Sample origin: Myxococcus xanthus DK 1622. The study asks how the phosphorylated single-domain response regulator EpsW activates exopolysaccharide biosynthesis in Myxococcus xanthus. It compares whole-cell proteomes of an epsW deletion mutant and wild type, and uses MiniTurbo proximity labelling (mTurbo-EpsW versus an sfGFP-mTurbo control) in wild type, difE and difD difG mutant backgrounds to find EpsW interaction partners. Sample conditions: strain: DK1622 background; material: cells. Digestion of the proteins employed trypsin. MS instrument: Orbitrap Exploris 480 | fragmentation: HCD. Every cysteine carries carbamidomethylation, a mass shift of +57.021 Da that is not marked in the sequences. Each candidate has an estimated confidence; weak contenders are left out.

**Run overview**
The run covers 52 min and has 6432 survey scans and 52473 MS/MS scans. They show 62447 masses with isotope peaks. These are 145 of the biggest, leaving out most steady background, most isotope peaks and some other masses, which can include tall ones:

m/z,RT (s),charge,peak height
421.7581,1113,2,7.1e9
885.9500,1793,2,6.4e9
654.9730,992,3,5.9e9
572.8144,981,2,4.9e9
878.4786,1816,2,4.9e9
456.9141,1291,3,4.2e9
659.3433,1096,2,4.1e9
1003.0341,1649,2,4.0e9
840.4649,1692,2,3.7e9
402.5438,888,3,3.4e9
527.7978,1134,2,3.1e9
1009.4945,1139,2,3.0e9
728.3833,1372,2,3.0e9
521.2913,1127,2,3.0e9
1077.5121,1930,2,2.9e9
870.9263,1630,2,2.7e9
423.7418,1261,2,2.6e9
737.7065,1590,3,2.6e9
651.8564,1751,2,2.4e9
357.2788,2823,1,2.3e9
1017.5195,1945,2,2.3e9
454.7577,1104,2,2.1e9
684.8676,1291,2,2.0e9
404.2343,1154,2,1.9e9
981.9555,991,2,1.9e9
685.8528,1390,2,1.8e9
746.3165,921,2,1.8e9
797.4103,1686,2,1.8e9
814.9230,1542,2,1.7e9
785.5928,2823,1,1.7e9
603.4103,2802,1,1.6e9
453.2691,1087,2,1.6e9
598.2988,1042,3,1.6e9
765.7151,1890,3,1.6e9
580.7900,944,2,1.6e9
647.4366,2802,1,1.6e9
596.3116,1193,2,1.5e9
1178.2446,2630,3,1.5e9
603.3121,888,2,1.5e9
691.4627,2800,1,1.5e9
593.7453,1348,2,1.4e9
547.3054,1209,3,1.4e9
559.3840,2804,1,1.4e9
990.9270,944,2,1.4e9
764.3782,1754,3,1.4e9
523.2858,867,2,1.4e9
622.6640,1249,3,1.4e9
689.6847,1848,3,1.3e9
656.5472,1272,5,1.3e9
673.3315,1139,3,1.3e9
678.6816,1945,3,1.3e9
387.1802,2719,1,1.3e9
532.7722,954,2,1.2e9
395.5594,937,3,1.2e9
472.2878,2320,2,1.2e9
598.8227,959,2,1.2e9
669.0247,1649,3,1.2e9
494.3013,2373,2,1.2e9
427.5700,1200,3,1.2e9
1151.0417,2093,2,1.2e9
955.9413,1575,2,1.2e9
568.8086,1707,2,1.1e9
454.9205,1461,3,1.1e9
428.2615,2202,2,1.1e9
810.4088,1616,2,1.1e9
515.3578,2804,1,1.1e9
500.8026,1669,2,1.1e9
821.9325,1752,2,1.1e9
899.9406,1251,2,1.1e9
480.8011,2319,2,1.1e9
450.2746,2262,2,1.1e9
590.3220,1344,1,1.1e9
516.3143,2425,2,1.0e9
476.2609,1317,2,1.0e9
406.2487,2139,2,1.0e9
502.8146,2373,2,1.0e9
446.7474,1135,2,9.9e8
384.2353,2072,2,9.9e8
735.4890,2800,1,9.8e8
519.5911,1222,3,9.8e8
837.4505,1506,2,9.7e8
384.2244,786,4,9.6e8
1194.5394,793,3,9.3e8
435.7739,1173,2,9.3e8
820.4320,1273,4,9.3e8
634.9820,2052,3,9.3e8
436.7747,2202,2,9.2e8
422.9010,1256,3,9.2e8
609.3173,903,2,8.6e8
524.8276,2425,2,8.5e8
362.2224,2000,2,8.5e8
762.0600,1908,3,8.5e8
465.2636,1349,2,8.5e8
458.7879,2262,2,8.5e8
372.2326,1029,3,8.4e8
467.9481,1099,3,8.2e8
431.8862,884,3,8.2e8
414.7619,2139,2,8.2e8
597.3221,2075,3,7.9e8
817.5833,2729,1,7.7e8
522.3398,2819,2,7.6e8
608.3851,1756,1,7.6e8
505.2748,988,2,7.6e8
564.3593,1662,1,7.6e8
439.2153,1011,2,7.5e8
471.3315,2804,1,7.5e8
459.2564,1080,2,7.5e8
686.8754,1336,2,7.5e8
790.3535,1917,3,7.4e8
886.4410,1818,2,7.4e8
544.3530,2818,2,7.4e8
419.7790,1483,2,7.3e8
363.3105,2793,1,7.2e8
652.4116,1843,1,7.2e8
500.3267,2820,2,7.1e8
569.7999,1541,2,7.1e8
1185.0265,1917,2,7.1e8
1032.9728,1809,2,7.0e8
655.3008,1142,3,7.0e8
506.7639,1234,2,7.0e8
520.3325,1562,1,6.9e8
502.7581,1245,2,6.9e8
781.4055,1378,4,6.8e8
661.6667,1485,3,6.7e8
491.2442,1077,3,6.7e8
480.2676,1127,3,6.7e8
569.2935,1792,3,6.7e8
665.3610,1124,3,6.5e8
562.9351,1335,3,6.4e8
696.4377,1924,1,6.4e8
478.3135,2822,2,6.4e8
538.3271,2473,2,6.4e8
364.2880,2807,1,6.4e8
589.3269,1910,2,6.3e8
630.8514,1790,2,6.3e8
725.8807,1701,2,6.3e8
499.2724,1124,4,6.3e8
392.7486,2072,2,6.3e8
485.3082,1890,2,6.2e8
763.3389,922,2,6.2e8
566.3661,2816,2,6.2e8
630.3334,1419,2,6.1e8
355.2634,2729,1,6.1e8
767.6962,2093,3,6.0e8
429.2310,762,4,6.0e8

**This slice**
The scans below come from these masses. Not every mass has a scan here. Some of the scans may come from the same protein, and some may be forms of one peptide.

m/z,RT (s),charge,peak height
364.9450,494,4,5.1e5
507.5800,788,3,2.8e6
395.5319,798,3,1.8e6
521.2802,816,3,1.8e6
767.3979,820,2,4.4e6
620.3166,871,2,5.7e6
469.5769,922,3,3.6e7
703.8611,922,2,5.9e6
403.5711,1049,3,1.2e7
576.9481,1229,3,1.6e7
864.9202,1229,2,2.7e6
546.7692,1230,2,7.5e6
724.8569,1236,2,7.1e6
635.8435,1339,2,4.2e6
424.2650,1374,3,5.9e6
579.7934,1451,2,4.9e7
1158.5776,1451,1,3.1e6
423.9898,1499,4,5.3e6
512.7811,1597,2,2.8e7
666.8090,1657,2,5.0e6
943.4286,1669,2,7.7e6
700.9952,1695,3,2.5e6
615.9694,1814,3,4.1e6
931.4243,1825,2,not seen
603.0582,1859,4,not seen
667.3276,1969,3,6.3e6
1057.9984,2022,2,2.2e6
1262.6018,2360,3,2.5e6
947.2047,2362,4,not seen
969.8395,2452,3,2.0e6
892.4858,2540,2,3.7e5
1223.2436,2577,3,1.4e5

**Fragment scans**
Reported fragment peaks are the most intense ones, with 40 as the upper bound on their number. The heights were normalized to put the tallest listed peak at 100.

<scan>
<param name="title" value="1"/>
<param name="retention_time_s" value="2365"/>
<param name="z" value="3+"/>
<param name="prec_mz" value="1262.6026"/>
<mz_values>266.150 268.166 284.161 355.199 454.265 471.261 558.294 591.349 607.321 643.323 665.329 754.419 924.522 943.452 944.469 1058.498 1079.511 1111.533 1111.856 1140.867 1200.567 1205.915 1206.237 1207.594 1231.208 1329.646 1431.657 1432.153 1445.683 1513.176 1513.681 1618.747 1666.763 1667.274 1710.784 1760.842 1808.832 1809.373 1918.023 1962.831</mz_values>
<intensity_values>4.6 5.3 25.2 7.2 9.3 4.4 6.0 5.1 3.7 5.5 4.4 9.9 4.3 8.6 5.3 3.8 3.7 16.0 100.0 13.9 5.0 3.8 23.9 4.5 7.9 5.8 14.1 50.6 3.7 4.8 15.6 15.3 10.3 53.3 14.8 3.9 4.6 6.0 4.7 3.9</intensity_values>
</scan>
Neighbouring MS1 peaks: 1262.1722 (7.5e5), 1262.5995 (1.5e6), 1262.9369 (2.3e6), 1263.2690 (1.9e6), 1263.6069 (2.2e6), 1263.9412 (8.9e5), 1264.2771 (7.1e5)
Ranked matches:
  AVPVSPPIYPAAVNWFDSSDDLDSALDGKDYAYAR: 60%
From: Cys/Met metabolism PLP-dependent enzyme (MXAN_1955, Q1DAY0), if the peptide is right
Peaks accounted for: y5 (643.323) | y8 (943.452) | y9 (1058.498) | y12 (1329.646) | y12++ (665.329) | y26++ (1431.657) | y27++ (1513.176) | y30++ (1666.763) | b3 (268.166) | b5 (454.265) | b9 (924.522) | y27++ iso1 (1513.681)

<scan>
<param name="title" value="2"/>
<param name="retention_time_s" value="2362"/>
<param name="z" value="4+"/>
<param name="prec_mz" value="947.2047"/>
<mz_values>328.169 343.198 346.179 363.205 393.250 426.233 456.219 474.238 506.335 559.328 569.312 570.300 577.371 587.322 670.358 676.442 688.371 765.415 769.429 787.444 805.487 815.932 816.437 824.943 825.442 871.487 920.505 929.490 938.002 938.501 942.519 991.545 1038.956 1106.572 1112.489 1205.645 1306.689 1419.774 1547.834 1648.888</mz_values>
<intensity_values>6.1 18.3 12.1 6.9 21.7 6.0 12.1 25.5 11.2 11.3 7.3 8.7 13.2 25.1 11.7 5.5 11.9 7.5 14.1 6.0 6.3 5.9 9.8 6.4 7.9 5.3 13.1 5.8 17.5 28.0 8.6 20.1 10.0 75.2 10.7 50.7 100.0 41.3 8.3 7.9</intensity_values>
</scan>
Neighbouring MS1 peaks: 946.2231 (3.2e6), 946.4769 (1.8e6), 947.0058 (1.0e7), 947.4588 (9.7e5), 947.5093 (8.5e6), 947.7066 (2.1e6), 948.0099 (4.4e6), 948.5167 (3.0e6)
Ranked matches:
  AVPVSPPIYPAAVNWFDSSDDLDSALDGKDYAYAR: 60%
From: Cys/Met metabolism PLP-dependent enzyme (MXAN_1955, Q1DAY0), if the peptide is right
Peaks accounted for: y19++ (1038.956) | y20++ (1112.489)
Likely also present: MLTQLTVDADEVALFVK/2 at m/z 947.01, with b3 (346.179) | y3 (393.250) | b4 (474.238) | y4 (506.335) | y5 (577.371) | b5 (587.322) | y6 (676.442) | b6 (688.371) | b7 (787.444) | y7 (805.487) | y8 (920.505) | y9 (991.545) | y10 (1106.572) | y11 (1205.645) | y12 (1306.689) | y13 (1419.774) | y14 (1547.834) | y15 (1648.888)

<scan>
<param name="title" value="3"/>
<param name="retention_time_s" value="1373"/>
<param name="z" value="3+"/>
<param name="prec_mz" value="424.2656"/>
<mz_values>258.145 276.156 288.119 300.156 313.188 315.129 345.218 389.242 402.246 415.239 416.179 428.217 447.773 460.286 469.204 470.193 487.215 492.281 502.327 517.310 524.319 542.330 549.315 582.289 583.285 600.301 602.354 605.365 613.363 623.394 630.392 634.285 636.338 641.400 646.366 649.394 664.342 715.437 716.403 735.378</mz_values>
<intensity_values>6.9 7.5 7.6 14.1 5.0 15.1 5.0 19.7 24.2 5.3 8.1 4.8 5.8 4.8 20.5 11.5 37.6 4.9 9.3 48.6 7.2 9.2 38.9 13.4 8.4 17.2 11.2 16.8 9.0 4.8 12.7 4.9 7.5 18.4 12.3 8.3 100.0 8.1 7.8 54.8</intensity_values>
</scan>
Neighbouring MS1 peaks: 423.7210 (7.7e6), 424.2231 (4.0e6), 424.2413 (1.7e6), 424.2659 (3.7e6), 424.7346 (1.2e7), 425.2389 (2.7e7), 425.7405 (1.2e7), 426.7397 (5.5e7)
Ranked matches:
  KQLATVLGATLR: 90%
From: Peptidase, M13 (Neprilysin) family (MXAN_3440, Q1D6T6)
Peaks accounted for: y4 (460.286) | y5 (517.310) | y6 (630.392) | b5 (542.330) | b6 (641.400) | y6-NH3 (613.363) | b5-H2O (524.319) | b6-H2O (623.394)

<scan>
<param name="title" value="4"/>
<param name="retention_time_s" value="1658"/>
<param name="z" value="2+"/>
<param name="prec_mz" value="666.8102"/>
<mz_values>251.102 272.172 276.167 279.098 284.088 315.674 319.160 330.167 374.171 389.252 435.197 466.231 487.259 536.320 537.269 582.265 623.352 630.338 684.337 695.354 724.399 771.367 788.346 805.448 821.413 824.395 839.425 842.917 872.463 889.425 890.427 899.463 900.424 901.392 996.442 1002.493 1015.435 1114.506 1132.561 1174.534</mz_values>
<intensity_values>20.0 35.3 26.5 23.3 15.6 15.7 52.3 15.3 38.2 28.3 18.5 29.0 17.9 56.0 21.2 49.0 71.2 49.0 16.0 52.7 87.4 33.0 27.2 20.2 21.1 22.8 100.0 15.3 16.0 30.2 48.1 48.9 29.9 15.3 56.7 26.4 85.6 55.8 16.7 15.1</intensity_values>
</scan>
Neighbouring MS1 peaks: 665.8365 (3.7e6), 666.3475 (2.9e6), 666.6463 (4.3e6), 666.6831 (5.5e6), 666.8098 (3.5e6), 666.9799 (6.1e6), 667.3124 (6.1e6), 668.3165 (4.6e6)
Ranked matches:
  AFVDESFAFN(deam)GK: 95%
From: Peptidase, M13 (Neprilysin) family (MXAN_3440, Q1D6T6)
Peaks accounted for: y3 (319.160) | y4 (466.231) | y5 (537.269) | y6 (684.337) | y7 (771.367) | y8 (900.424) | y9 (1015.435) | y10 (1114.506) | b9-H2O (996.442)

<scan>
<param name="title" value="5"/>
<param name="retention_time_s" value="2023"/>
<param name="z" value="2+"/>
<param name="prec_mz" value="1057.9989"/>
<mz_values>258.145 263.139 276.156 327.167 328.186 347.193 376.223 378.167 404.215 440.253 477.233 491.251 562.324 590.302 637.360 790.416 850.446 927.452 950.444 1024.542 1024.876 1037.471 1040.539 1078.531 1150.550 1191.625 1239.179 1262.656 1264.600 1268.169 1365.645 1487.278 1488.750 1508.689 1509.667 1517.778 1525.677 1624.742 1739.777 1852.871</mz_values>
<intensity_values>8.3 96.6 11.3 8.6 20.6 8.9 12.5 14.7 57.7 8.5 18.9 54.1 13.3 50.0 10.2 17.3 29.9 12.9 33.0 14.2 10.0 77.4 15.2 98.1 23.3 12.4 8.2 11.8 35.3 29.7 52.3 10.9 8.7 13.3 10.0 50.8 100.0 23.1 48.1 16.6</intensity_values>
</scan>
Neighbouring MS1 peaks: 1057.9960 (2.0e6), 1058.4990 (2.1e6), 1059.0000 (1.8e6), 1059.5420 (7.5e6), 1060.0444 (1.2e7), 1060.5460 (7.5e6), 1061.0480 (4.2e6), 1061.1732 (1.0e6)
Ranked matches:
  YVIDVCTNLSCSLWGAEK: 99%
From: NADH dehydrogenase I, E subunit (MXAN_1086, Q1DDC7)
Peaks accounted for: y2 (276.156) | y3 (347.193) | y4 (404.215) | y5 (590.302) | y7 (790.416) | y8 (950.444) | y9 (1037.471) | y10 (1150.550) | y11 (1264.600) | y12 (1365.645) | y14 (1624.742) | y15 (1739.777) | y16 (1852.871) | b2 (263.139) | b3 (376.223) | b4 (491.251) | b9 (1078.531) | b13 (1525.677) | y2-H2O (258.145) | b13-NH3 (1508.689) | internal VID (328.186)

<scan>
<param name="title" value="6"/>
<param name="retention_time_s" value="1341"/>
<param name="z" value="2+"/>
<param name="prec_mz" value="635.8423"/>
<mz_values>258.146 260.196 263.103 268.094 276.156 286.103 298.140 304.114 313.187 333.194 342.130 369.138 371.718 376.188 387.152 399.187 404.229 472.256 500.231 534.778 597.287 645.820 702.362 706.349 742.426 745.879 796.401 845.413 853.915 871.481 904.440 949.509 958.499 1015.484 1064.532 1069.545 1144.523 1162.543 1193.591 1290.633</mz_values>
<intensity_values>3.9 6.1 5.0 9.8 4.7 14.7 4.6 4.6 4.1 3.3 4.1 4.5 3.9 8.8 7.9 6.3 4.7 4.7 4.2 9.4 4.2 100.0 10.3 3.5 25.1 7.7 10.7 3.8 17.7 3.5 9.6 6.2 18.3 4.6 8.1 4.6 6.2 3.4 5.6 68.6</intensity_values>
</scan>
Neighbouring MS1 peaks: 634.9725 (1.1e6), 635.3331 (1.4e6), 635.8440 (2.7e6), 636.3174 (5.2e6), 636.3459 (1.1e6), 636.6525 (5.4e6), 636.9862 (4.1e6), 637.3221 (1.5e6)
Ranked matches:
  LAQSEPLQAWK: 99%
From: Peptidase, M13 (Neprilysin) family (MXAN_3440, Q1D6T6)
Peaks accounted for: y2 (333.194) | y3 (404.229) | y6 (742.426) | y6++ (371.718) | y7 (871.481) | y8 (958.499) | b3 (313.187) | y9-NH3 (1069.545) | y9-H2O++ (534.778)

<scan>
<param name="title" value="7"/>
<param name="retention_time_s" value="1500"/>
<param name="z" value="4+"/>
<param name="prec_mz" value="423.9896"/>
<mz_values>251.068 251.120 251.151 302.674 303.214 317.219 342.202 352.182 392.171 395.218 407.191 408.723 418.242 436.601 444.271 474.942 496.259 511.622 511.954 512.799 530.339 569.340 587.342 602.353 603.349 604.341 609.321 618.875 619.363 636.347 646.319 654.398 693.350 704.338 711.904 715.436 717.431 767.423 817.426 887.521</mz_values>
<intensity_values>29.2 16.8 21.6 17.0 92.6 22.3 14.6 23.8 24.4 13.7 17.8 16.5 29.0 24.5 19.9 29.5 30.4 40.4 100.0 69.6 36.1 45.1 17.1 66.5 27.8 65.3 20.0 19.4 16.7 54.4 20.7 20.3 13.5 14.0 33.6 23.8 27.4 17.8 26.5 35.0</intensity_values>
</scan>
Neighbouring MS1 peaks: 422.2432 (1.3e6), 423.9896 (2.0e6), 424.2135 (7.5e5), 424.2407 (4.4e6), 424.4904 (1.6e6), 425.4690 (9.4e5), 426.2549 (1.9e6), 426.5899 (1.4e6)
Ranked matches:
  AAQDAVLHGLLSVDKR: 99%
From: Penicillin-binding protein 1A (MXAN_5911, Q1CZX5)
Peaks accounted for: y2 (303.214) | y3 (418.242) | y5 (604.341) | y5++ (302.674) | y6 (717.431) | y8 (887.521) | y8++ (444.271) | y9++ (512.799) | y9+++ (342.202) | y10++ (569.340) | y11++ (618.875) | y12++ (654.398) | y12+++ (436.601) | y13++ (711.904) | y13+++ (474.942) | y14-NH3++ (767.423) | internal LH (251.151)

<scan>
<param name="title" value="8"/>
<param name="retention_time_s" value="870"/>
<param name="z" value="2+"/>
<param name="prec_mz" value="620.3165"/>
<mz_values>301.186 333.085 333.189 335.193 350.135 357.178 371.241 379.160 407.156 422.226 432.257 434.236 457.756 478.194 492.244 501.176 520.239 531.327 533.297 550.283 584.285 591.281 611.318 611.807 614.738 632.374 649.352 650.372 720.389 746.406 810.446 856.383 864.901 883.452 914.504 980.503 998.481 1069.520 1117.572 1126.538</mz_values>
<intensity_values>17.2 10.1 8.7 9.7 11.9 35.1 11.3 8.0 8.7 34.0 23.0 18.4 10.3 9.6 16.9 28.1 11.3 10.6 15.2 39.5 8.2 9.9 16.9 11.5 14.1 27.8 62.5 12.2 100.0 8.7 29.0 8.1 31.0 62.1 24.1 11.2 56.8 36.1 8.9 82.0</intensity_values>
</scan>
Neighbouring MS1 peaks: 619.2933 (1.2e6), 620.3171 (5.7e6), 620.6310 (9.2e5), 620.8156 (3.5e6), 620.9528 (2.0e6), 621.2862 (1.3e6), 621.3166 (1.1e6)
Ranked matches:
  LGADYAVQSTSK: 99%
From: Cys/Met metabolism PLP-dependent enzyme (MXAN_1955, Q1DAY0)
Peaks accounted for: y3 (335.193) | y4 (422.226) | y5 (550.283) | y6 (649.352) | y7 (720.389) | y8 (883.452) | y9 (998.481) | y10 (1069.520) | y11 (1126.538) | b4 (357.178) | b5 (520.239) | b6 (591.281) | a5 (492.244) | precursor-NH3++ (611.807) | internal ADY (350.135) | internal GADY (407.156)

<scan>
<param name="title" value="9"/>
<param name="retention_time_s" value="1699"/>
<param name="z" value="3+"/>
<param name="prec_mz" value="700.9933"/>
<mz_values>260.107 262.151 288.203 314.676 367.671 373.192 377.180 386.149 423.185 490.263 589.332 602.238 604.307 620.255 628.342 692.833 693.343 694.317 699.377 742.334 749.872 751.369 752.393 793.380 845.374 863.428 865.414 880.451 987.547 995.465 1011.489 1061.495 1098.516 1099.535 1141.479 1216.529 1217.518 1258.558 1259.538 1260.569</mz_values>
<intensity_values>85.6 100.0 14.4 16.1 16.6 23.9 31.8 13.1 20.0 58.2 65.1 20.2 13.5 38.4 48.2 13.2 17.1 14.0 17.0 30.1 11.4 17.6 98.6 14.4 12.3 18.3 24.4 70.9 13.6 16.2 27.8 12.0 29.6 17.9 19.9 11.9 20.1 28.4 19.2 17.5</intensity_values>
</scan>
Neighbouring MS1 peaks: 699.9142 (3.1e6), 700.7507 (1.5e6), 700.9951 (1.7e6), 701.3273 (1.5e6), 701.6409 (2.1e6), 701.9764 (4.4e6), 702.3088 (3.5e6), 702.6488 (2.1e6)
Ranked matches:
  TLEDHTAFDDAWAPLQDR: 60%
From: Penicillin-binding protein 1A (MXAN_5911, Q1CZX5), if the peptide is right
Peaks accounted for: y5 (628.342) | y5++ (314.676) | y6 (699.377) | b11 (1216.529) | y12-NH3++ (694.317)

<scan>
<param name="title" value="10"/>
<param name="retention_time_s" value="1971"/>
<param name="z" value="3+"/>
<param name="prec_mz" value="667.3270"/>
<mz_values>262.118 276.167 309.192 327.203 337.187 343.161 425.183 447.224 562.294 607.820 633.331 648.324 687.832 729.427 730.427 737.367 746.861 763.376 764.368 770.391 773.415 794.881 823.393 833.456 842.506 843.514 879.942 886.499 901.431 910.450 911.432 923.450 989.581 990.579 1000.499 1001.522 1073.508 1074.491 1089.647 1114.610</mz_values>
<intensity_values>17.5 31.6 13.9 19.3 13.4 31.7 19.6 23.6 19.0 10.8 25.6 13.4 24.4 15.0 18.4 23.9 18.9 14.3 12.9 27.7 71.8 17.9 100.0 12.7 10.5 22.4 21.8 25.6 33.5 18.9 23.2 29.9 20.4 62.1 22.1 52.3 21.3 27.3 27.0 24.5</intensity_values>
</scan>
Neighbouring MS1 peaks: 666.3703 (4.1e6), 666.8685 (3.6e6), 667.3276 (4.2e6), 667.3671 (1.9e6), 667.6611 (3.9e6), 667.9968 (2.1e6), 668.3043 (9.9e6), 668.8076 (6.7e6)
Ranked matches:
  GPSLGDVCTLVMHAASASAR: 99%
From: Cys/Met metabolism PLP-dependent enzyme (MXAN_1955, Q1DAY0)
Peaks accounted for: y6 (562.294) | y7 (633.331) | y8 (770.391) | y9 (901.431) | y10 (1000.499) | y12++ (607.820) | y13++ (687.832) | y14++ (737.367) | y15++ (794.881) | y16++ (823.393) | y17++ (879.942) | y18++ (923.450) | y19+++ (648.324) | b4-H2O (337.187)

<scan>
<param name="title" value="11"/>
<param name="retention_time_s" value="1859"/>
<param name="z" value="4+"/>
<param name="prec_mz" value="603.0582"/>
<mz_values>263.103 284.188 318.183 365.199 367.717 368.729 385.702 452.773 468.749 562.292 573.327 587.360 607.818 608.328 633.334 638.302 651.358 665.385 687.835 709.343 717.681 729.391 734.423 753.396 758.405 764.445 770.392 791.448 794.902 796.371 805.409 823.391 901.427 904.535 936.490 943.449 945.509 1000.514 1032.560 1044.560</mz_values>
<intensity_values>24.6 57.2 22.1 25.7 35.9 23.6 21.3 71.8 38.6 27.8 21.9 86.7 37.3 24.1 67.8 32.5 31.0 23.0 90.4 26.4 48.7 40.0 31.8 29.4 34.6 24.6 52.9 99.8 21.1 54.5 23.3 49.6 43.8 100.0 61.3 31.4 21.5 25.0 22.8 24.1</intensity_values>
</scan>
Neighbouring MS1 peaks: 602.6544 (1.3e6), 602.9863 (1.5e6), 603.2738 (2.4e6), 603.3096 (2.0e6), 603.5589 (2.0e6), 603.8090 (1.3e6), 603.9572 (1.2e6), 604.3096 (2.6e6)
Against scan 10, this peptide measures about 409.24 Da heavier. The peaks in common include scan 10's y6, y7, y8, y9, y10, y12++, y13++ and y16++.
Ranked matches:
  VGRPGPSLGDVCTLVMHAASASAR: 90%
From: Cys/Met metabolism PLP-dependent enzyme (MXAN_1955, Q1DAY0)
Peaks accounted for: y6 (562.292) | y7 (633.334) | y8 (770.392) | y8++ (385.702) | y9 (901.427) | y10 (1000.514) | y12++ (607.818) | y13++ (687.835) | y16++ (823.391) | b7 (651.358) | b8 (764.445) | b10 (936.490) | b10++ (468.749)

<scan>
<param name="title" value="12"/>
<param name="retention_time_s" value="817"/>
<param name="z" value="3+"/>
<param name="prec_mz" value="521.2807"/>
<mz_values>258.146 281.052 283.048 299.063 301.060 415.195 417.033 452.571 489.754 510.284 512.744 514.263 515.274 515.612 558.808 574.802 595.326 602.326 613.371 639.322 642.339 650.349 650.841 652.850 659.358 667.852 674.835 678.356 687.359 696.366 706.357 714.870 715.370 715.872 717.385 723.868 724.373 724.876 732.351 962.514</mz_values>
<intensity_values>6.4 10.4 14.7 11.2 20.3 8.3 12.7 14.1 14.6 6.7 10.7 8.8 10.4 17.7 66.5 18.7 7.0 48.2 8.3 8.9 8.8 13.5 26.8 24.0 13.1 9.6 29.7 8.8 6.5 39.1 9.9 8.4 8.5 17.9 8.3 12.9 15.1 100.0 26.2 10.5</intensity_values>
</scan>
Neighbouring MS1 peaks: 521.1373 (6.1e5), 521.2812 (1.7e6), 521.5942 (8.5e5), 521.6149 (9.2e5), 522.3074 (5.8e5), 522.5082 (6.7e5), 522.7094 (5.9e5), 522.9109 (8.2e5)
Ranked matches:
  LGSTSPSSTALTAGRR: 90%
From: Vegetative protein (MXAN_2650, Q1D904)
Peaks accounted for: y10++ (510.284) | y11++ (558.808) | y12++ (602.326) | y13++ (652.850) | y14++ (696.366) | y15++ (724.876) | b3 (258.146) | y14-H2O++ (687.359) | y15-H2O++ (715.872) | precursor-H2O+++ (515.274) | precursor-H2O+++ iso1 (515.612)

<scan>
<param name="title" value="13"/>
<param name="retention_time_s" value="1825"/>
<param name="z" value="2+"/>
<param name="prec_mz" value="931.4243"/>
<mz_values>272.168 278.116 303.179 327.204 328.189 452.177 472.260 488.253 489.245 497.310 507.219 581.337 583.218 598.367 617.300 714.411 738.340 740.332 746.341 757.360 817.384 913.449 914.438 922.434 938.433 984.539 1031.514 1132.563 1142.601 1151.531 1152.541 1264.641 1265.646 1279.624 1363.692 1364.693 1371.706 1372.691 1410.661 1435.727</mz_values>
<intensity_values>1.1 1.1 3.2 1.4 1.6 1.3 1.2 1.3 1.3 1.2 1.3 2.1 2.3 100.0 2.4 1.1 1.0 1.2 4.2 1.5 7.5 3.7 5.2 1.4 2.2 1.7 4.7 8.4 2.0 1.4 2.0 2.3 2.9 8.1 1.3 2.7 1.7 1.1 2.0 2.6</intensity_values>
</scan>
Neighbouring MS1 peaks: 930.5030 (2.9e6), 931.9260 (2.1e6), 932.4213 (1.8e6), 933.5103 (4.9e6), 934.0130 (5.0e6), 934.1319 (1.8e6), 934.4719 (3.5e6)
Ranked matches:
  SSYNMFTTLAEQADQR: 99%
From: Peptidase, M13 (Neprilysin) family (MXAN_3440, Q1D6T6)
Peaks accounted for: y2 (303.179) | y4 (489.245) | y5 (617.300) | y6 (746.341) | y7 (817.384) | y9 (1031.514) | y10 (1132.563) | y11 (1279.624) | y12 (1410.661) | b4 (452.177) | b5 (583.218) | y8-NH3 (913.449) | precursor-H2O++ (922.434)

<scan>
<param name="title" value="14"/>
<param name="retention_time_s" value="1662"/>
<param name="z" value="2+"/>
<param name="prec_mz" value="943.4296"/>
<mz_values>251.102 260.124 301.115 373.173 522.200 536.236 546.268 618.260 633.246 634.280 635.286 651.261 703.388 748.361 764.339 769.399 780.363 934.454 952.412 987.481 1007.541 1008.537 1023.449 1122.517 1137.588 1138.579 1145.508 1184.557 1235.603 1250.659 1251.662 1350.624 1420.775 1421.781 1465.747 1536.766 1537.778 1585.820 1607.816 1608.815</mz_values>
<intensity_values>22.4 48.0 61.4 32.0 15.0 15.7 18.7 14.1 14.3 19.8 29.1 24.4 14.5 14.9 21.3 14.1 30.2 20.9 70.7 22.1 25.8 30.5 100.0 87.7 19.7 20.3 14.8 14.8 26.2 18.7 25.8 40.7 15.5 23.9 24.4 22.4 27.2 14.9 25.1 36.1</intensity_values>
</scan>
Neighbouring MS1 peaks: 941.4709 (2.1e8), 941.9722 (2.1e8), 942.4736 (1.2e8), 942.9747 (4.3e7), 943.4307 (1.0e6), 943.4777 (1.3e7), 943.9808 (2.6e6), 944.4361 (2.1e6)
Ranked matches:
  DYSGLDIVAGDAYGNAER: 90%
From: Peptidase, M13 (Neprilysin) family (MXAN_3440, Q1D6T6)
Peaks accounted for: y5 (546.268) | y7 (780.363) | y9 (952.412) | y10 (1023.449) | y11 (1122.517) | y12 (1235.603) | y13 (1350.624) | b5 (536.236) | b6 (651.261) | b7 (764.339) | b9 (934.454) | b6-H2O (633.246) | a2 (251.102) | internal SGLD (373.173)

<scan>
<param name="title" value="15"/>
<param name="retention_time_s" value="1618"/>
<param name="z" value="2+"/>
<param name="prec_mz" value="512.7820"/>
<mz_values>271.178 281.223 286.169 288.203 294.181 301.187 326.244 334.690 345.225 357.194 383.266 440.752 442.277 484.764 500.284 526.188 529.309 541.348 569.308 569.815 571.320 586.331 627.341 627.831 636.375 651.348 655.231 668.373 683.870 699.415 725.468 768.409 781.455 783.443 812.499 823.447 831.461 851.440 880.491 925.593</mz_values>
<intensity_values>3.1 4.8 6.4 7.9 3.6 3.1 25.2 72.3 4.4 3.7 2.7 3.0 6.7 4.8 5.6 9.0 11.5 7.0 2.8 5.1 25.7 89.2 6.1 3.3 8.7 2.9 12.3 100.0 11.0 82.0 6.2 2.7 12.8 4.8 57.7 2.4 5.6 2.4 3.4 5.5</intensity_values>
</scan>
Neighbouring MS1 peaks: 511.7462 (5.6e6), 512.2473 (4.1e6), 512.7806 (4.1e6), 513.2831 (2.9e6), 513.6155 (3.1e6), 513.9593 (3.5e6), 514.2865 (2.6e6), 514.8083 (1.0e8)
Ranked matches:
  GWLPPEGLR: 99%
From: NADH dehydrogenase I, E subunit (MXAN_1086, Q1DDC7)
Peaks accounted for: y2 (288.203) | y3 (345.225) | y5 (571.320) | y6 (668.373) | y6++ (334.690) | y7 (781.455) | b3 (357.194) | y2-NH3 (271.178) | y6-NH3 (651.348)
Likely also present: VLILGSGPIR/2 at m/z 512.83, with b3 (326.244) | y4 (442.277) | y5 (529.309) | y6 (586.331) | y7 (699.415) | y8 (812.499)

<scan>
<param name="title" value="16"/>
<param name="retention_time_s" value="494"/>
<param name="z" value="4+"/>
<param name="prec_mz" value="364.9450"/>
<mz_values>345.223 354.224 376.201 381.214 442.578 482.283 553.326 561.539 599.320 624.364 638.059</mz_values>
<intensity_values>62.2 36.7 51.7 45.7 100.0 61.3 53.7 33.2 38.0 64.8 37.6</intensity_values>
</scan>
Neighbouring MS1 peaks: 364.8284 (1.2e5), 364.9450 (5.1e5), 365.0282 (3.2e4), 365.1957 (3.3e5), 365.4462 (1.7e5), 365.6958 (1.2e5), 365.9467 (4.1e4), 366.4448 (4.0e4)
Ranked matches:
  MKAHVEHAAHVAR: 99%
From: Cys/Met metabolism PLP-dependent enzyme (MXAN_1955, Q1DAY0)
Peaks accounted for: y3 (345.223) | y4 (482.283) | y5 (553.326) | y6 (624.364) | y7++ (381.214) | y10+++ (376.201) | y11++ (599.320) | y12+++ (442.578)

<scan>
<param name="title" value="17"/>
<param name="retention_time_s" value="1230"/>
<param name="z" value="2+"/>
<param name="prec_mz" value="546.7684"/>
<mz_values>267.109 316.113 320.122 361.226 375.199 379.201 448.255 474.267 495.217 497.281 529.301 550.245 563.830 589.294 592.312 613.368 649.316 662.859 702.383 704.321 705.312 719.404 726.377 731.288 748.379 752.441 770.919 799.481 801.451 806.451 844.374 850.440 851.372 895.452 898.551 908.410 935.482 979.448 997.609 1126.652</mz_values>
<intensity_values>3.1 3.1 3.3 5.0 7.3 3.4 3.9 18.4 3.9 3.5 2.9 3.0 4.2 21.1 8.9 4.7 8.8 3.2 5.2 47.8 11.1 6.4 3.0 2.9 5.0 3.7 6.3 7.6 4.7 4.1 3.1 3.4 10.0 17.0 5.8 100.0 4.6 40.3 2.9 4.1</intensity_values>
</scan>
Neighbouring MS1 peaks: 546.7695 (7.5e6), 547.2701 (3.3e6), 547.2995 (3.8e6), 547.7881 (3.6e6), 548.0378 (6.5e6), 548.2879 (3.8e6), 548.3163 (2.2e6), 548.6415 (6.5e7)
Ranked matches:
  LAGFDDVEAR: 99%
From: Peptidase, M13 (Neprilysin) family (MXAN_3440, Q1D6T6)
Peaks accounted for: y3 (375.199) | y4 (474.267) | y5 (589.294) | y6 (704.321) | y8 (908.410) | y9 (979.448) | internal GFD (320.122)
Likely also present: VVFVVDSSNK/2 at m/z 547.30, with y5 (550.245) | y6 (649.316) | y7 (748.379) | y8 (895.452)

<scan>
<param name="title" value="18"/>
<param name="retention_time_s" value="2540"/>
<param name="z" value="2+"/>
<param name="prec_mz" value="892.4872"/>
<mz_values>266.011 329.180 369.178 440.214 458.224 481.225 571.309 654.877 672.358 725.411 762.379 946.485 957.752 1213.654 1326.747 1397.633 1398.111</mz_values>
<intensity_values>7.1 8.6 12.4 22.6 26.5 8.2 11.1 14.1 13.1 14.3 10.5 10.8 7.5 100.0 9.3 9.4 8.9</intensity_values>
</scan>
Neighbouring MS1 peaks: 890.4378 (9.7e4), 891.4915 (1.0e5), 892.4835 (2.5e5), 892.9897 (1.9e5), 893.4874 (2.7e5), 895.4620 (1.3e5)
Ranked matches:
  ELSGALPAVLAAAVADGMK: 60%
From: Methyl accepting chemotaxis protein (MXAN_3668, Q1D668), if the peptide is right
Peaks accounted for: y8 (762.379) | y10 (946.485) | y13 (1213.654) | y14 (1326.747) | b5 (458.224) | b6 (571.309) | y14-H2O++ (654.877) | b4-H2O (369.178) | b5-H2O (440.214) | internal LSGA (329.180)

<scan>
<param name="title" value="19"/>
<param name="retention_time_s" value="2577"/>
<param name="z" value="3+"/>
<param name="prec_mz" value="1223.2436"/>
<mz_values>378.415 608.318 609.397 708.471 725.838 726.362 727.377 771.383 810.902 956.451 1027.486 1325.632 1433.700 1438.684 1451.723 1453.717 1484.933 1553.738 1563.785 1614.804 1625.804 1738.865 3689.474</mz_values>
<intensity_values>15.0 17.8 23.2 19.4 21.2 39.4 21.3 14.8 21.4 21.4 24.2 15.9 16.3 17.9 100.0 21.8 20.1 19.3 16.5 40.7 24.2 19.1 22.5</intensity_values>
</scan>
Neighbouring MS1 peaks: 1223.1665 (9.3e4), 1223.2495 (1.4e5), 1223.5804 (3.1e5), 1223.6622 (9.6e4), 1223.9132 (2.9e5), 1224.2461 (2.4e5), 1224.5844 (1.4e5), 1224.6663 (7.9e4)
Ranked matches:
  LGITTPMNMDFSAALGSSCVYPVDLANAYATFNR: 60%
From: Penicillin-binding protein 1A (MXAN_5911, Q1CZX5), if the peptide is right
Peaks accounted for: y5 (608.318) | y6 (771.383) | y8 (956.451) | y9 (1027.486) | y13 (1451.723) | y13++ (726.362) | y14 (1614.804) | b15 (1563.785) | y13-H2O (1433.700)

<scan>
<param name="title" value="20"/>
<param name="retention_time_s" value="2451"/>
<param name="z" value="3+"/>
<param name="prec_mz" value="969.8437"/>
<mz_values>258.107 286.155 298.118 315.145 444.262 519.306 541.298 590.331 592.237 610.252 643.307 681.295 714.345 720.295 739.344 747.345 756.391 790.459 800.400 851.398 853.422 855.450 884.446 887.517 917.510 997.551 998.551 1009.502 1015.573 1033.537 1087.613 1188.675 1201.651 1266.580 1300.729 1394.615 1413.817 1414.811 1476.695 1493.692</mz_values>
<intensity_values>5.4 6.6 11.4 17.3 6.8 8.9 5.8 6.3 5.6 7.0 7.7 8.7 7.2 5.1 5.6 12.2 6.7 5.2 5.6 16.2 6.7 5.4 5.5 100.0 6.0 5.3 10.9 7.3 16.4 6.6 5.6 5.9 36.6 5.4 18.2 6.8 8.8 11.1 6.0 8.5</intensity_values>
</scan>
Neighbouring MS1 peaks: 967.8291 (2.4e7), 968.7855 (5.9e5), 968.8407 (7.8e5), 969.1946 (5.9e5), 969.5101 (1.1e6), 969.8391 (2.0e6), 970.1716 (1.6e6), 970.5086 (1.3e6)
Ranked matches:
  EFFDAAGLGTQEQVIVWQPSALTALSK as its M+1 isotope: 90%
From: Peptidase, M13 (Neprilysin) family (MXAN_3440, Q1D6T6)
Peaks accounted for: y5 (519.306) | y8 (790.459) | y9 (887.517) | y9++ (444.262) | y10 (1015.573) | y11 (1201.651) | y12 (1300.729) | y13 (1413.817) | b5 (610.252) | b6 (681.295) | b8 (851.398) | b12 (1266.580) | b13 (1394.615) | b14 (1493.692) | y10-H2O (997.551) | y10-NH3 (998.551) | b5-H2O (592.237) | b7-H2O (720.295) | internal QE (258.107) | internal VW (286.155) | internal WQ (315.145) | internal PSALTA (541.298) | y13 iso1 (1414.811)

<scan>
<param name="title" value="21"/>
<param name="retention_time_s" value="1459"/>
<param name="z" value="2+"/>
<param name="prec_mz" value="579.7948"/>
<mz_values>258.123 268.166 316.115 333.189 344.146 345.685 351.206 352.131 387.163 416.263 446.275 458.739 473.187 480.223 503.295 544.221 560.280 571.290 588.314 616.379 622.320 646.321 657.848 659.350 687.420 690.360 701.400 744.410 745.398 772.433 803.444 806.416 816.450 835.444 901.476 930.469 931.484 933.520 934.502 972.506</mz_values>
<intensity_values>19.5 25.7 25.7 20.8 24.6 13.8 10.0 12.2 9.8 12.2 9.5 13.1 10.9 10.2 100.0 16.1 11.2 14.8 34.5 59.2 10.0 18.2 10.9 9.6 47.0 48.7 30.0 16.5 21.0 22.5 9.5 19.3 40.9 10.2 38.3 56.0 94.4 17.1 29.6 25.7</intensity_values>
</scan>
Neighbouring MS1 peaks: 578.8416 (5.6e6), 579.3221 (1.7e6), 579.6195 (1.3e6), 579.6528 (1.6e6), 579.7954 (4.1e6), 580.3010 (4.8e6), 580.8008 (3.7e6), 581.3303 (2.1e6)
Ranked matches:
  WAEALGDAIGR: 90%
From: Vegetative protein (MXAN_2650, Q1D904)
Peaks accounted for: y4 (416.263) | y6 (588.314) | y7 (701.400) | y7++ (351.206) | y8 (772.433) | y9 (901.476) | y10 (972.506) | b2 (258.123) | b3 (387.163) | b5 (571.290)

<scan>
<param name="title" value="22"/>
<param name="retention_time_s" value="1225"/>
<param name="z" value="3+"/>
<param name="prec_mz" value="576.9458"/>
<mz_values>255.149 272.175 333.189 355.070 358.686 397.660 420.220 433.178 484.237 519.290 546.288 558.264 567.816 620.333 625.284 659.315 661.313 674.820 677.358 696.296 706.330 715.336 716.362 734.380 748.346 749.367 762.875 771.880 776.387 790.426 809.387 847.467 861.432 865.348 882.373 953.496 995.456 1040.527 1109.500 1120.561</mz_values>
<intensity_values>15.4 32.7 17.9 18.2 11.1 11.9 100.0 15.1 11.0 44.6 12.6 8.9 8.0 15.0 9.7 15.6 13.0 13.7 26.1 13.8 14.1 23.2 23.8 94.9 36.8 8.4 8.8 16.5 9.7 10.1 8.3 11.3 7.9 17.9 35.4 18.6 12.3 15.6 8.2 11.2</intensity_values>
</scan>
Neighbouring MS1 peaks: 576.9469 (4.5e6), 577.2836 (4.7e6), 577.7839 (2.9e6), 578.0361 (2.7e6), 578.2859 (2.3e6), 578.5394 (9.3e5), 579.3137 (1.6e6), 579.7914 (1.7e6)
Ranked matches:
  WLN(deam)GHSDALGGTVSASR: 95%
From: Cys/Met metabolism PLP-dependent enzyme (MXAN_1955, Q1DAY0)
Peaks accounted for: y3 (333.189) | y4 (420.220) | y5 (519.290) | y6 (620.333) | y7 (677.358) | y8 (734.380) | y9 (847.467) | y12 (1120.561) | y15++ (715.336) | y16++ (771.880) | b8 (882.373) | b9 (995.456) | b11 (1109.500) | y8-H2O (716.362) | y8-H2O++ (358.686) | y15-H2O++ (706.330) | y16-H2O++ (762.875) | b7-NH3++ (397.660) | b8-NH3 (865.348) | b8-NH3++ (433.178) | a2 (272.175)

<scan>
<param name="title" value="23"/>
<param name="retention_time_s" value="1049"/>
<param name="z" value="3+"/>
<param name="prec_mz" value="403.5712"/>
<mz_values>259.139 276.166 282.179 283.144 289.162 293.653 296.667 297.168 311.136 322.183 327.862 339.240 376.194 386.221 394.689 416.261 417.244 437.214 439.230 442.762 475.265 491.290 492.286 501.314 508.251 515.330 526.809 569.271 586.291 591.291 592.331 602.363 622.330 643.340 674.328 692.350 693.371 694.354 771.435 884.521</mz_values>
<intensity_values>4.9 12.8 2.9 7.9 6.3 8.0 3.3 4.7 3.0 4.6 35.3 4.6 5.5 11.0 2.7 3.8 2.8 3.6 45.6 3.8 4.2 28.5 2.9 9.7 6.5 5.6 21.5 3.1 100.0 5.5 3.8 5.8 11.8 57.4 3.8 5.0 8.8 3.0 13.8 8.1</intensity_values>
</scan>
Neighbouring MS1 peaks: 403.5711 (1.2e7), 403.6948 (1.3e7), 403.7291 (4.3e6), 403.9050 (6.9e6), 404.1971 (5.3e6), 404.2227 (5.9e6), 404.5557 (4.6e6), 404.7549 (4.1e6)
Ranked matches:
  GVAPLKPELER: 99%
From: Peptidase, M13 (Neprilysin) family (MXAN_3440, Q1D6T6)
Peaks accounted for: y3 (417.244) | y5 (643.340) | y6 (771.435) | y6++ (386.221) | y7 (884.521) | y7++ (442.762) | y8++ (491.290) | y8+++ (327.862) | y9++ (526.809) | internal APL (282.179) | internal PLK (339.240)

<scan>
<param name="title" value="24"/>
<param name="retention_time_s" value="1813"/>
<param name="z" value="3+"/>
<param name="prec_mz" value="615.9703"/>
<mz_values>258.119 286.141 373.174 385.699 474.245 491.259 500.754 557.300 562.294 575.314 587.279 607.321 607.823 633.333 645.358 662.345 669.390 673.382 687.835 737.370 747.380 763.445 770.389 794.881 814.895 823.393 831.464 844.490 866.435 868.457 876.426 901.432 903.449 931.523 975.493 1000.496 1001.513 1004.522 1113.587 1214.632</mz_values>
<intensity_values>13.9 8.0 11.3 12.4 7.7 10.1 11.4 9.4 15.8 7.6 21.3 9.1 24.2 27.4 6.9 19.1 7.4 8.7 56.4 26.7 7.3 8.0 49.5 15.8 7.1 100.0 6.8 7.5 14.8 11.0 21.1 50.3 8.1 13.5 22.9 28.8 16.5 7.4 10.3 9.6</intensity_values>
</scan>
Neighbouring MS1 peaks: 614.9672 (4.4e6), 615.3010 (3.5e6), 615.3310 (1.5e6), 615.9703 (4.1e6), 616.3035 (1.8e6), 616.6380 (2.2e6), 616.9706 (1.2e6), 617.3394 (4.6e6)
Against scan 10, this peptide measures about 154.07 Da lighter. Recurring here: that scan's y8, y9, y10, y12++, y13++, y14++, y15++ and y16++.
Ranked matches:
  SLGDVCTLVMHAASASAR: 99%
From: Cys/Met metabolism PLP-dependent enzyme (MXAN_1955, Q1DAY0)
Peaks accounted for: y5 (491.259) | y6 (562.294) | y7 (633.333) | y8 (770.389) | y8++ (385.699) | y9 (901.432) | y10 (1000.496) | y10++ (500.754) | y11 (1113.587) | y11++ (557.300) | y12 (1214.632) | y12++ (607.823) | y13++ (687.835) | y14++ (737.370) | y15++ (794.881) | y16++ (823.393) | b4 (373.174) | internal LGD (286.141)

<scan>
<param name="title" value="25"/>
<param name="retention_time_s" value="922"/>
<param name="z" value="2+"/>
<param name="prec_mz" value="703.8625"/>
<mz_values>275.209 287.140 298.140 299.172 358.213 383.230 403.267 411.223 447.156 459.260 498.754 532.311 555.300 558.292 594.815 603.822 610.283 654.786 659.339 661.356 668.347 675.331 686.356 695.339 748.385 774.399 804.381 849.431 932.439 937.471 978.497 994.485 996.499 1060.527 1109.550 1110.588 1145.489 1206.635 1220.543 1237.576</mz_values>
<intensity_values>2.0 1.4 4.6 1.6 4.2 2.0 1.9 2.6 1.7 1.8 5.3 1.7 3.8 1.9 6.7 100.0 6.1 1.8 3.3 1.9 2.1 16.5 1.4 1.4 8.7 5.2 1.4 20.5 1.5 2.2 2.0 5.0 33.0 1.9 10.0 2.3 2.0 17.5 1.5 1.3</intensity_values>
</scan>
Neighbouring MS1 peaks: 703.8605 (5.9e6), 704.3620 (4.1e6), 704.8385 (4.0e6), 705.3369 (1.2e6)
Ranked matches:
  AEPLFTSEEQKK: 99%
From: NADH dehydrogenase I, E subunit (MXAN_1086, Q1DDC7)
Peaks accounted for: y2 (275.209) | y3 (403.267) | y4 (532.311) | y5 (661.356) | y6 (748.385) | y7 (849.431) | y8 (996.499) | y8++ (498.754) | y9++ (555.300) | y10 (1206.635) | y10++ (603.822) | y11++ (668.347) | b3 (298.140) | b4 (411.223) | b5 (558.292) | b6 (659.339) | y8-H2O (978.497) | y10-H2O++ (594.815) | a4 (383.230) | internal PLF (358.213) | internal PLFT (459.260)
Likely also present: AVQDGYVPDATGSK/2 at m/z 704.34, with b3 (299.172) | y7 (675.331) | y8 (774.399) | y10 (994.485) | y12 (1237.576)

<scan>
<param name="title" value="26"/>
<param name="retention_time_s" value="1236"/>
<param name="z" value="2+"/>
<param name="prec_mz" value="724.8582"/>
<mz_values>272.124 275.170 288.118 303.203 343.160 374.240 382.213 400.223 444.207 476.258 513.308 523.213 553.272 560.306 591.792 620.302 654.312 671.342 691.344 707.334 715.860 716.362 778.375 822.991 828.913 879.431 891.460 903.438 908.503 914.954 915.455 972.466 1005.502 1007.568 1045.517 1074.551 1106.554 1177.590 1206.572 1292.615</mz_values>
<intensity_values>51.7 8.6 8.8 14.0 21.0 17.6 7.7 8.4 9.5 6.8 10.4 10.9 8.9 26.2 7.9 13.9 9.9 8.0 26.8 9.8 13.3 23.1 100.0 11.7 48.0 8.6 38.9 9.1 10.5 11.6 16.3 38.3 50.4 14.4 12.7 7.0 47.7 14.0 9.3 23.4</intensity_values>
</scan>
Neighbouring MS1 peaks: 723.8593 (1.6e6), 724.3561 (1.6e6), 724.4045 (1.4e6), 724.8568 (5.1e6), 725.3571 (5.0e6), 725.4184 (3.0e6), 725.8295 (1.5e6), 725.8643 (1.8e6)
Ranked matches:
  GVDATNLSMGEAVGK: 99%
From: Peptidase, M13 (Neprilysin) family (MXAN_3440, Q1D6T6)
Peaks accounted for: y3 (303.203) | y4 (374.240) | y6 (560.306) | y7 (691.344) | y8 (778.375) | y9 (891.460) | y10 (1005.502) | y11 (1106.554) | y12 (1177.590) | y13 (1292.615) | b3 (272.124) | b4 (343.160) | b5 (444.207) | b7 (671.342) | b7-NH3 (654.312) | internal DAT (288.118)

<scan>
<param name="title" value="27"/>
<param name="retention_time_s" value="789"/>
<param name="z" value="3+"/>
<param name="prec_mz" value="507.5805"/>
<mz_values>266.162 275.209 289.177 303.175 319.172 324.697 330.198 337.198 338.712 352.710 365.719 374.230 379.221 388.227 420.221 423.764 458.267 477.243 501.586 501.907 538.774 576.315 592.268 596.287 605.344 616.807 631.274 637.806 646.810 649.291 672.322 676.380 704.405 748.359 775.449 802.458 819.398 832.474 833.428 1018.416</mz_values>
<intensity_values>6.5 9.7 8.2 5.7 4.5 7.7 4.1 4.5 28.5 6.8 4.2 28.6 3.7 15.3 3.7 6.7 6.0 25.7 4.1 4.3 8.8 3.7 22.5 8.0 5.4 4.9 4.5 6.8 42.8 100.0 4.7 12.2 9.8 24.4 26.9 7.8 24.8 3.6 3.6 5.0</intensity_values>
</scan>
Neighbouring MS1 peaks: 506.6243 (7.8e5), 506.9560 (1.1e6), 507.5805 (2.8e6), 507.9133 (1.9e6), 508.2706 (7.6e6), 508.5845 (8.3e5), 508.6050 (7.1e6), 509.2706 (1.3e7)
Ranked matches:
  DLTDDKEQWDKK: 99%
From: Penicillin-binding protein 1A (MXAN_5911, Q1CZX5)
Peaks accounted for: y2 (275.209) | y4 (576.315) | y8++ (538.774) | y9++ (596.287) | y10++ (646.810) | y10-H2O++ (637.806) | precursor-NH3+++ (501.907)

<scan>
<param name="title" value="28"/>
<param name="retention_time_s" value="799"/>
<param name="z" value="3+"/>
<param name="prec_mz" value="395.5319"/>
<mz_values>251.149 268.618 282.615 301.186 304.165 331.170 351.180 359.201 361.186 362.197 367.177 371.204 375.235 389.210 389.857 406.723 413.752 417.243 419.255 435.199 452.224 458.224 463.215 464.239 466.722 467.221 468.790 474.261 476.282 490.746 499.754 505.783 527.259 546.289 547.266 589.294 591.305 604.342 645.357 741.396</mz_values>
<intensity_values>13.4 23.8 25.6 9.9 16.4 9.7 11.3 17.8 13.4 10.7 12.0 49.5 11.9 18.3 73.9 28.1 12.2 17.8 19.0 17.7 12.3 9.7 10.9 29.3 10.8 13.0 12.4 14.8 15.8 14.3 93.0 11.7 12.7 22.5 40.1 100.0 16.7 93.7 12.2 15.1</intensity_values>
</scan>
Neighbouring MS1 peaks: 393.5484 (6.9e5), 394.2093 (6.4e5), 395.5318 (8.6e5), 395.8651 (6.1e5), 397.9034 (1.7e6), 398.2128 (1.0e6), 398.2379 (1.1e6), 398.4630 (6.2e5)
Ranked matches:
  WADAHGATLSR: 99%
From: G domain-containing protein (MXAN_6892, Q1CX66)
Peaks accounted for: y3 (375.235) | y4 (476.282) | y6 (604.342) | y7 (741.396) | y7++ (371.204) | y8++ (406.723) | y9++ (464.239) | y10++ (499.754) | y7-H2O++ (362.197) | y10-H2O++ (490.746) | precursor-NH3+++ (389.857)

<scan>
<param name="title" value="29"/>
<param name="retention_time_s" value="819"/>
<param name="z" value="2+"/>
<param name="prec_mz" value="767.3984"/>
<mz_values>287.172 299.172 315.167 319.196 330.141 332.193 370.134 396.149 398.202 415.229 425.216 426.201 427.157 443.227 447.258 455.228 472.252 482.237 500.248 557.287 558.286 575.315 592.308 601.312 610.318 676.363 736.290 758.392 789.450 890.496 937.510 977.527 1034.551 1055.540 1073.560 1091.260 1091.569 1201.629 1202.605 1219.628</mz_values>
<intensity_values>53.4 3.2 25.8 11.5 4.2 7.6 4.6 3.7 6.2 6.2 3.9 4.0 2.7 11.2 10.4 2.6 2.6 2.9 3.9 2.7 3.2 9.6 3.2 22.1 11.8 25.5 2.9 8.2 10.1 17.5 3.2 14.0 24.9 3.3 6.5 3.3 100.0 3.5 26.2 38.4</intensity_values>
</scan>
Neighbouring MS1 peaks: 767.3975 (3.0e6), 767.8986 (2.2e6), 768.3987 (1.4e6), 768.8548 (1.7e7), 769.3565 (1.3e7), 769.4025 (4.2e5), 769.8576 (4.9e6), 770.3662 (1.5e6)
Ranked matches:
  SGGIQGGSTLTQQTAK: 99%
From: Penicillin-binding protein 1A (MXAN_5911, Q1CZX5)
Peaks accounted for: y3 (319.196) | y4 (447.258) | y5 (575.315) | y6 (676.363) | y7 (789.450) | y8 (890.496) | y9 (977.527) | y10 (1034.551) | y11 (1091.569) | y12 (1219.628) | y12++ (610.318) | b4 (315.167) | b5 (443.227) | b6 (500.248) | y5-NH3 (558.286) | y11-H2O (1073.560) | y12-NH3 (1202.605) | y12-H2O++ (601.312) | b5-H2O (425.216) | b5-NH3 (426.201) | b6-H2O (482.237) | a4 (287.172) | a5 (415.229) | a6 (472.252) | precursor-H2O++ (758.392) | internal GIQ (299.172) | internal QGGS (330.141)

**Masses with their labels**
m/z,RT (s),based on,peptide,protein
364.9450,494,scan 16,MKAHVEHAAHVAR,Cys/Met metabolism PLP-dependent enzyme (Q1DAY0)
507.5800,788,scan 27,DLTDDKEQWDKK,Penicillin-binding protein 1A (Q1CZX5)
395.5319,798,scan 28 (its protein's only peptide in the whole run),WADAHGATLSR,G domain-containing protein (Q1CX66) (rests on one peptide)
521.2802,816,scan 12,LGSTSPSSTALTAGRR,Vegetative protein (Q1D904)
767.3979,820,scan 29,SGGIQGGSTLTQQTAK,Penicillin-binding protein 1A (Q1CZX5)
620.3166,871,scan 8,LGADYAVQSTSK,Cys/Met metabolism PLP-dependent enzyme (Q1DAY0)
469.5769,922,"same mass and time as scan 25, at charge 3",AEPLFTSEEQKK,"NADH dehydrogenase I, E subunit (Q1DDC7)"
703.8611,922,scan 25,AEPLFTSEEQKK,"NADH dehydrogenase I, E subunit (Q1DDC7)"
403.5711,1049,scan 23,GVAPLKPELER,"Peptidase, M13 (Neprilysin) family (Q1D6T6)"
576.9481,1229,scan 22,WLN(deam)GHSDALGGTVSASR,Cys/Met metabolism PLP-dependent enzyme (Q1DAY0)
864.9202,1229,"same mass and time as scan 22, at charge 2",WLN(deam)GHSDALGGTVSASR,Cys/Met metabolism PLP-dependent enzyme (Q1DAY0)
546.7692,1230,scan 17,LAGFDDVEAR,"Peptidase, M13 (Neprilysin) family (Q1D6T6)"
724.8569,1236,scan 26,GVDATNLSMGEAVGK,"Peptidase, M13 (Neprilysin) family (Q1D6T6)"
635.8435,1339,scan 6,LAQSEPLQAWK,"Peptidase, M13 (Neprilysin) family (Q1D6T6)"
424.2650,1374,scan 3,KQLATVLGATLR,"Peptidase, M13 (Neprilysin) family (Q1D6T6)"
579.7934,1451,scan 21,WAEALGDAIGR,Vegetative protein (Q1D904)
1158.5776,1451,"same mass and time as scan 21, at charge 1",WAEALGDAIGR,Vegetative protein (Q1D904)
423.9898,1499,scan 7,AAQDAVLHGLLSVDKR,Penicillin-binding protein 1A (Q1CZX5)
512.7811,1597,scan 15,GWLPPEGLR,"NADH dehydrogenase I, E subunit (Q1DDC7)"
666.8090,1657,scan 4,AFVDESFAFN(deam)GK,"Peptidase, M13 (Neprilysin) family (Q1D6T6)"
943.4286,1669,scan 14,DYSGLDIVAGDAYGNAER,"Peptidase, M13 (Neprilysin) family (Q1D6T6)"
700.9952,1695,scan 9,TLEDHTAFDDAWAPLQDR (uncertain),"Penicillin-binding protein 1A (Q1CZX5), if the peptide is right"
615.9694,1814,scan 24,SLGDVCTLVMHAASASAR,Cys/Met metabolism PLP-dependent enzyme (Q1DAY0)
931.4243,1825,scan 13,SSYNMFTTLAEQADQR,"Peptidase, M13 (Neprilysin) family (Q1D6T6)"
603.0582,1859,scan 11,VGRPGPSLGDVCTLVMHAASASAR,Cys/Met metabolism PLP-dependent enzyme (Q1DAY0)
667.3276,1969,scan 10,GPSLGDVCTLVMHAASASAR,Cys/Met metabolism PLP-dependent enzyme (Q1DAY0)
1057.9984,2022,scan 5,YVIDVCTNLSCSLWGAEK,"NADH dehydrogenase I, E subunit (Q1DDC7)"
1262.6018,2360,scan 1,AVPVSPPIYPAAVNWFDSSDDLDSALDGKDYAYAR (uncertain),"Cys/Met metabolism PLP-dependent enzyme (Q1DAY0), if the peptide is right"
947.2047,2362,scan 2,AVPVSPPIYPAAVNWFDSSDDLDSALDGKDYAYAR (uncertain),"Cys/Met metabolism PLP-dependent enzyme (Q1DAY0), if the peptide is right"
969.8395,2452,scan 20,EFFDAAGLGTQEQVIVWQPSALTALSK as its M+1 isotope,"Peptidase, M13 (Neprilysin) family (Q1D6T6)"
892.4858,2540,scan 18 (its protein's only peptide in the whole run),ELSGALPAVLAAAVADGMK (uncertain),"Methyl accepting chemotaxis protein (Q1D668), if the peptide is right (rests on one peptide)"
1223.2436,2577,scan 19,LGITTPMNMDFSAALGSSCVYPVDLANAYATFNR (uncertain),"Penicillin-binding protein 1A (Q1CZX5), if the peptide is right"

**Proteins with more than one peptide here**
- Scans 3, 4, 6, 13, 14, 17, 20, 23 and 26: 9 peptides of Peptidase, M13 (Neprilysin) family (MXAN_3440, Q1D6T6). These scans cover residues 97-112, 149-159, 167-178, 250-259, 306-343, 361-372, 387-401 and 464-481 of its 714 residues.
- Scans 5, 15 and 25: 3 peptides of NADH dehydrogenase I, E subunit (MXAN_1086, Q1DDC7). These scans cover residues 2-13, 46-54 and 85-102 of its 162 residues.
- Scans 7, 27 and 29: 3 peptides of Penicillin-binding protein 1A (MXAN_5911, Q1CZX5). These scans cover residues 128-143, 322-337 and 444-455 of its 843 residues. Scans 9 and 19 may belong here too.
- Scans 8, 10, 11, 16, 22 and 24: 6 peptides of Cys/Met metabolism PLP-dependent enzyme (MXAN_1955, Q1DAY0). These scans cover residues 195-223, 259-271 and 328-351 of its 394 residues. Scans 1 and 2 may belong here too.
- Scans 12 and 21: 2 peptides of Vegetative protein (MXAN_2650, Q1D904). These scans cover residues 20-30 and 43-58 of its 111 residues.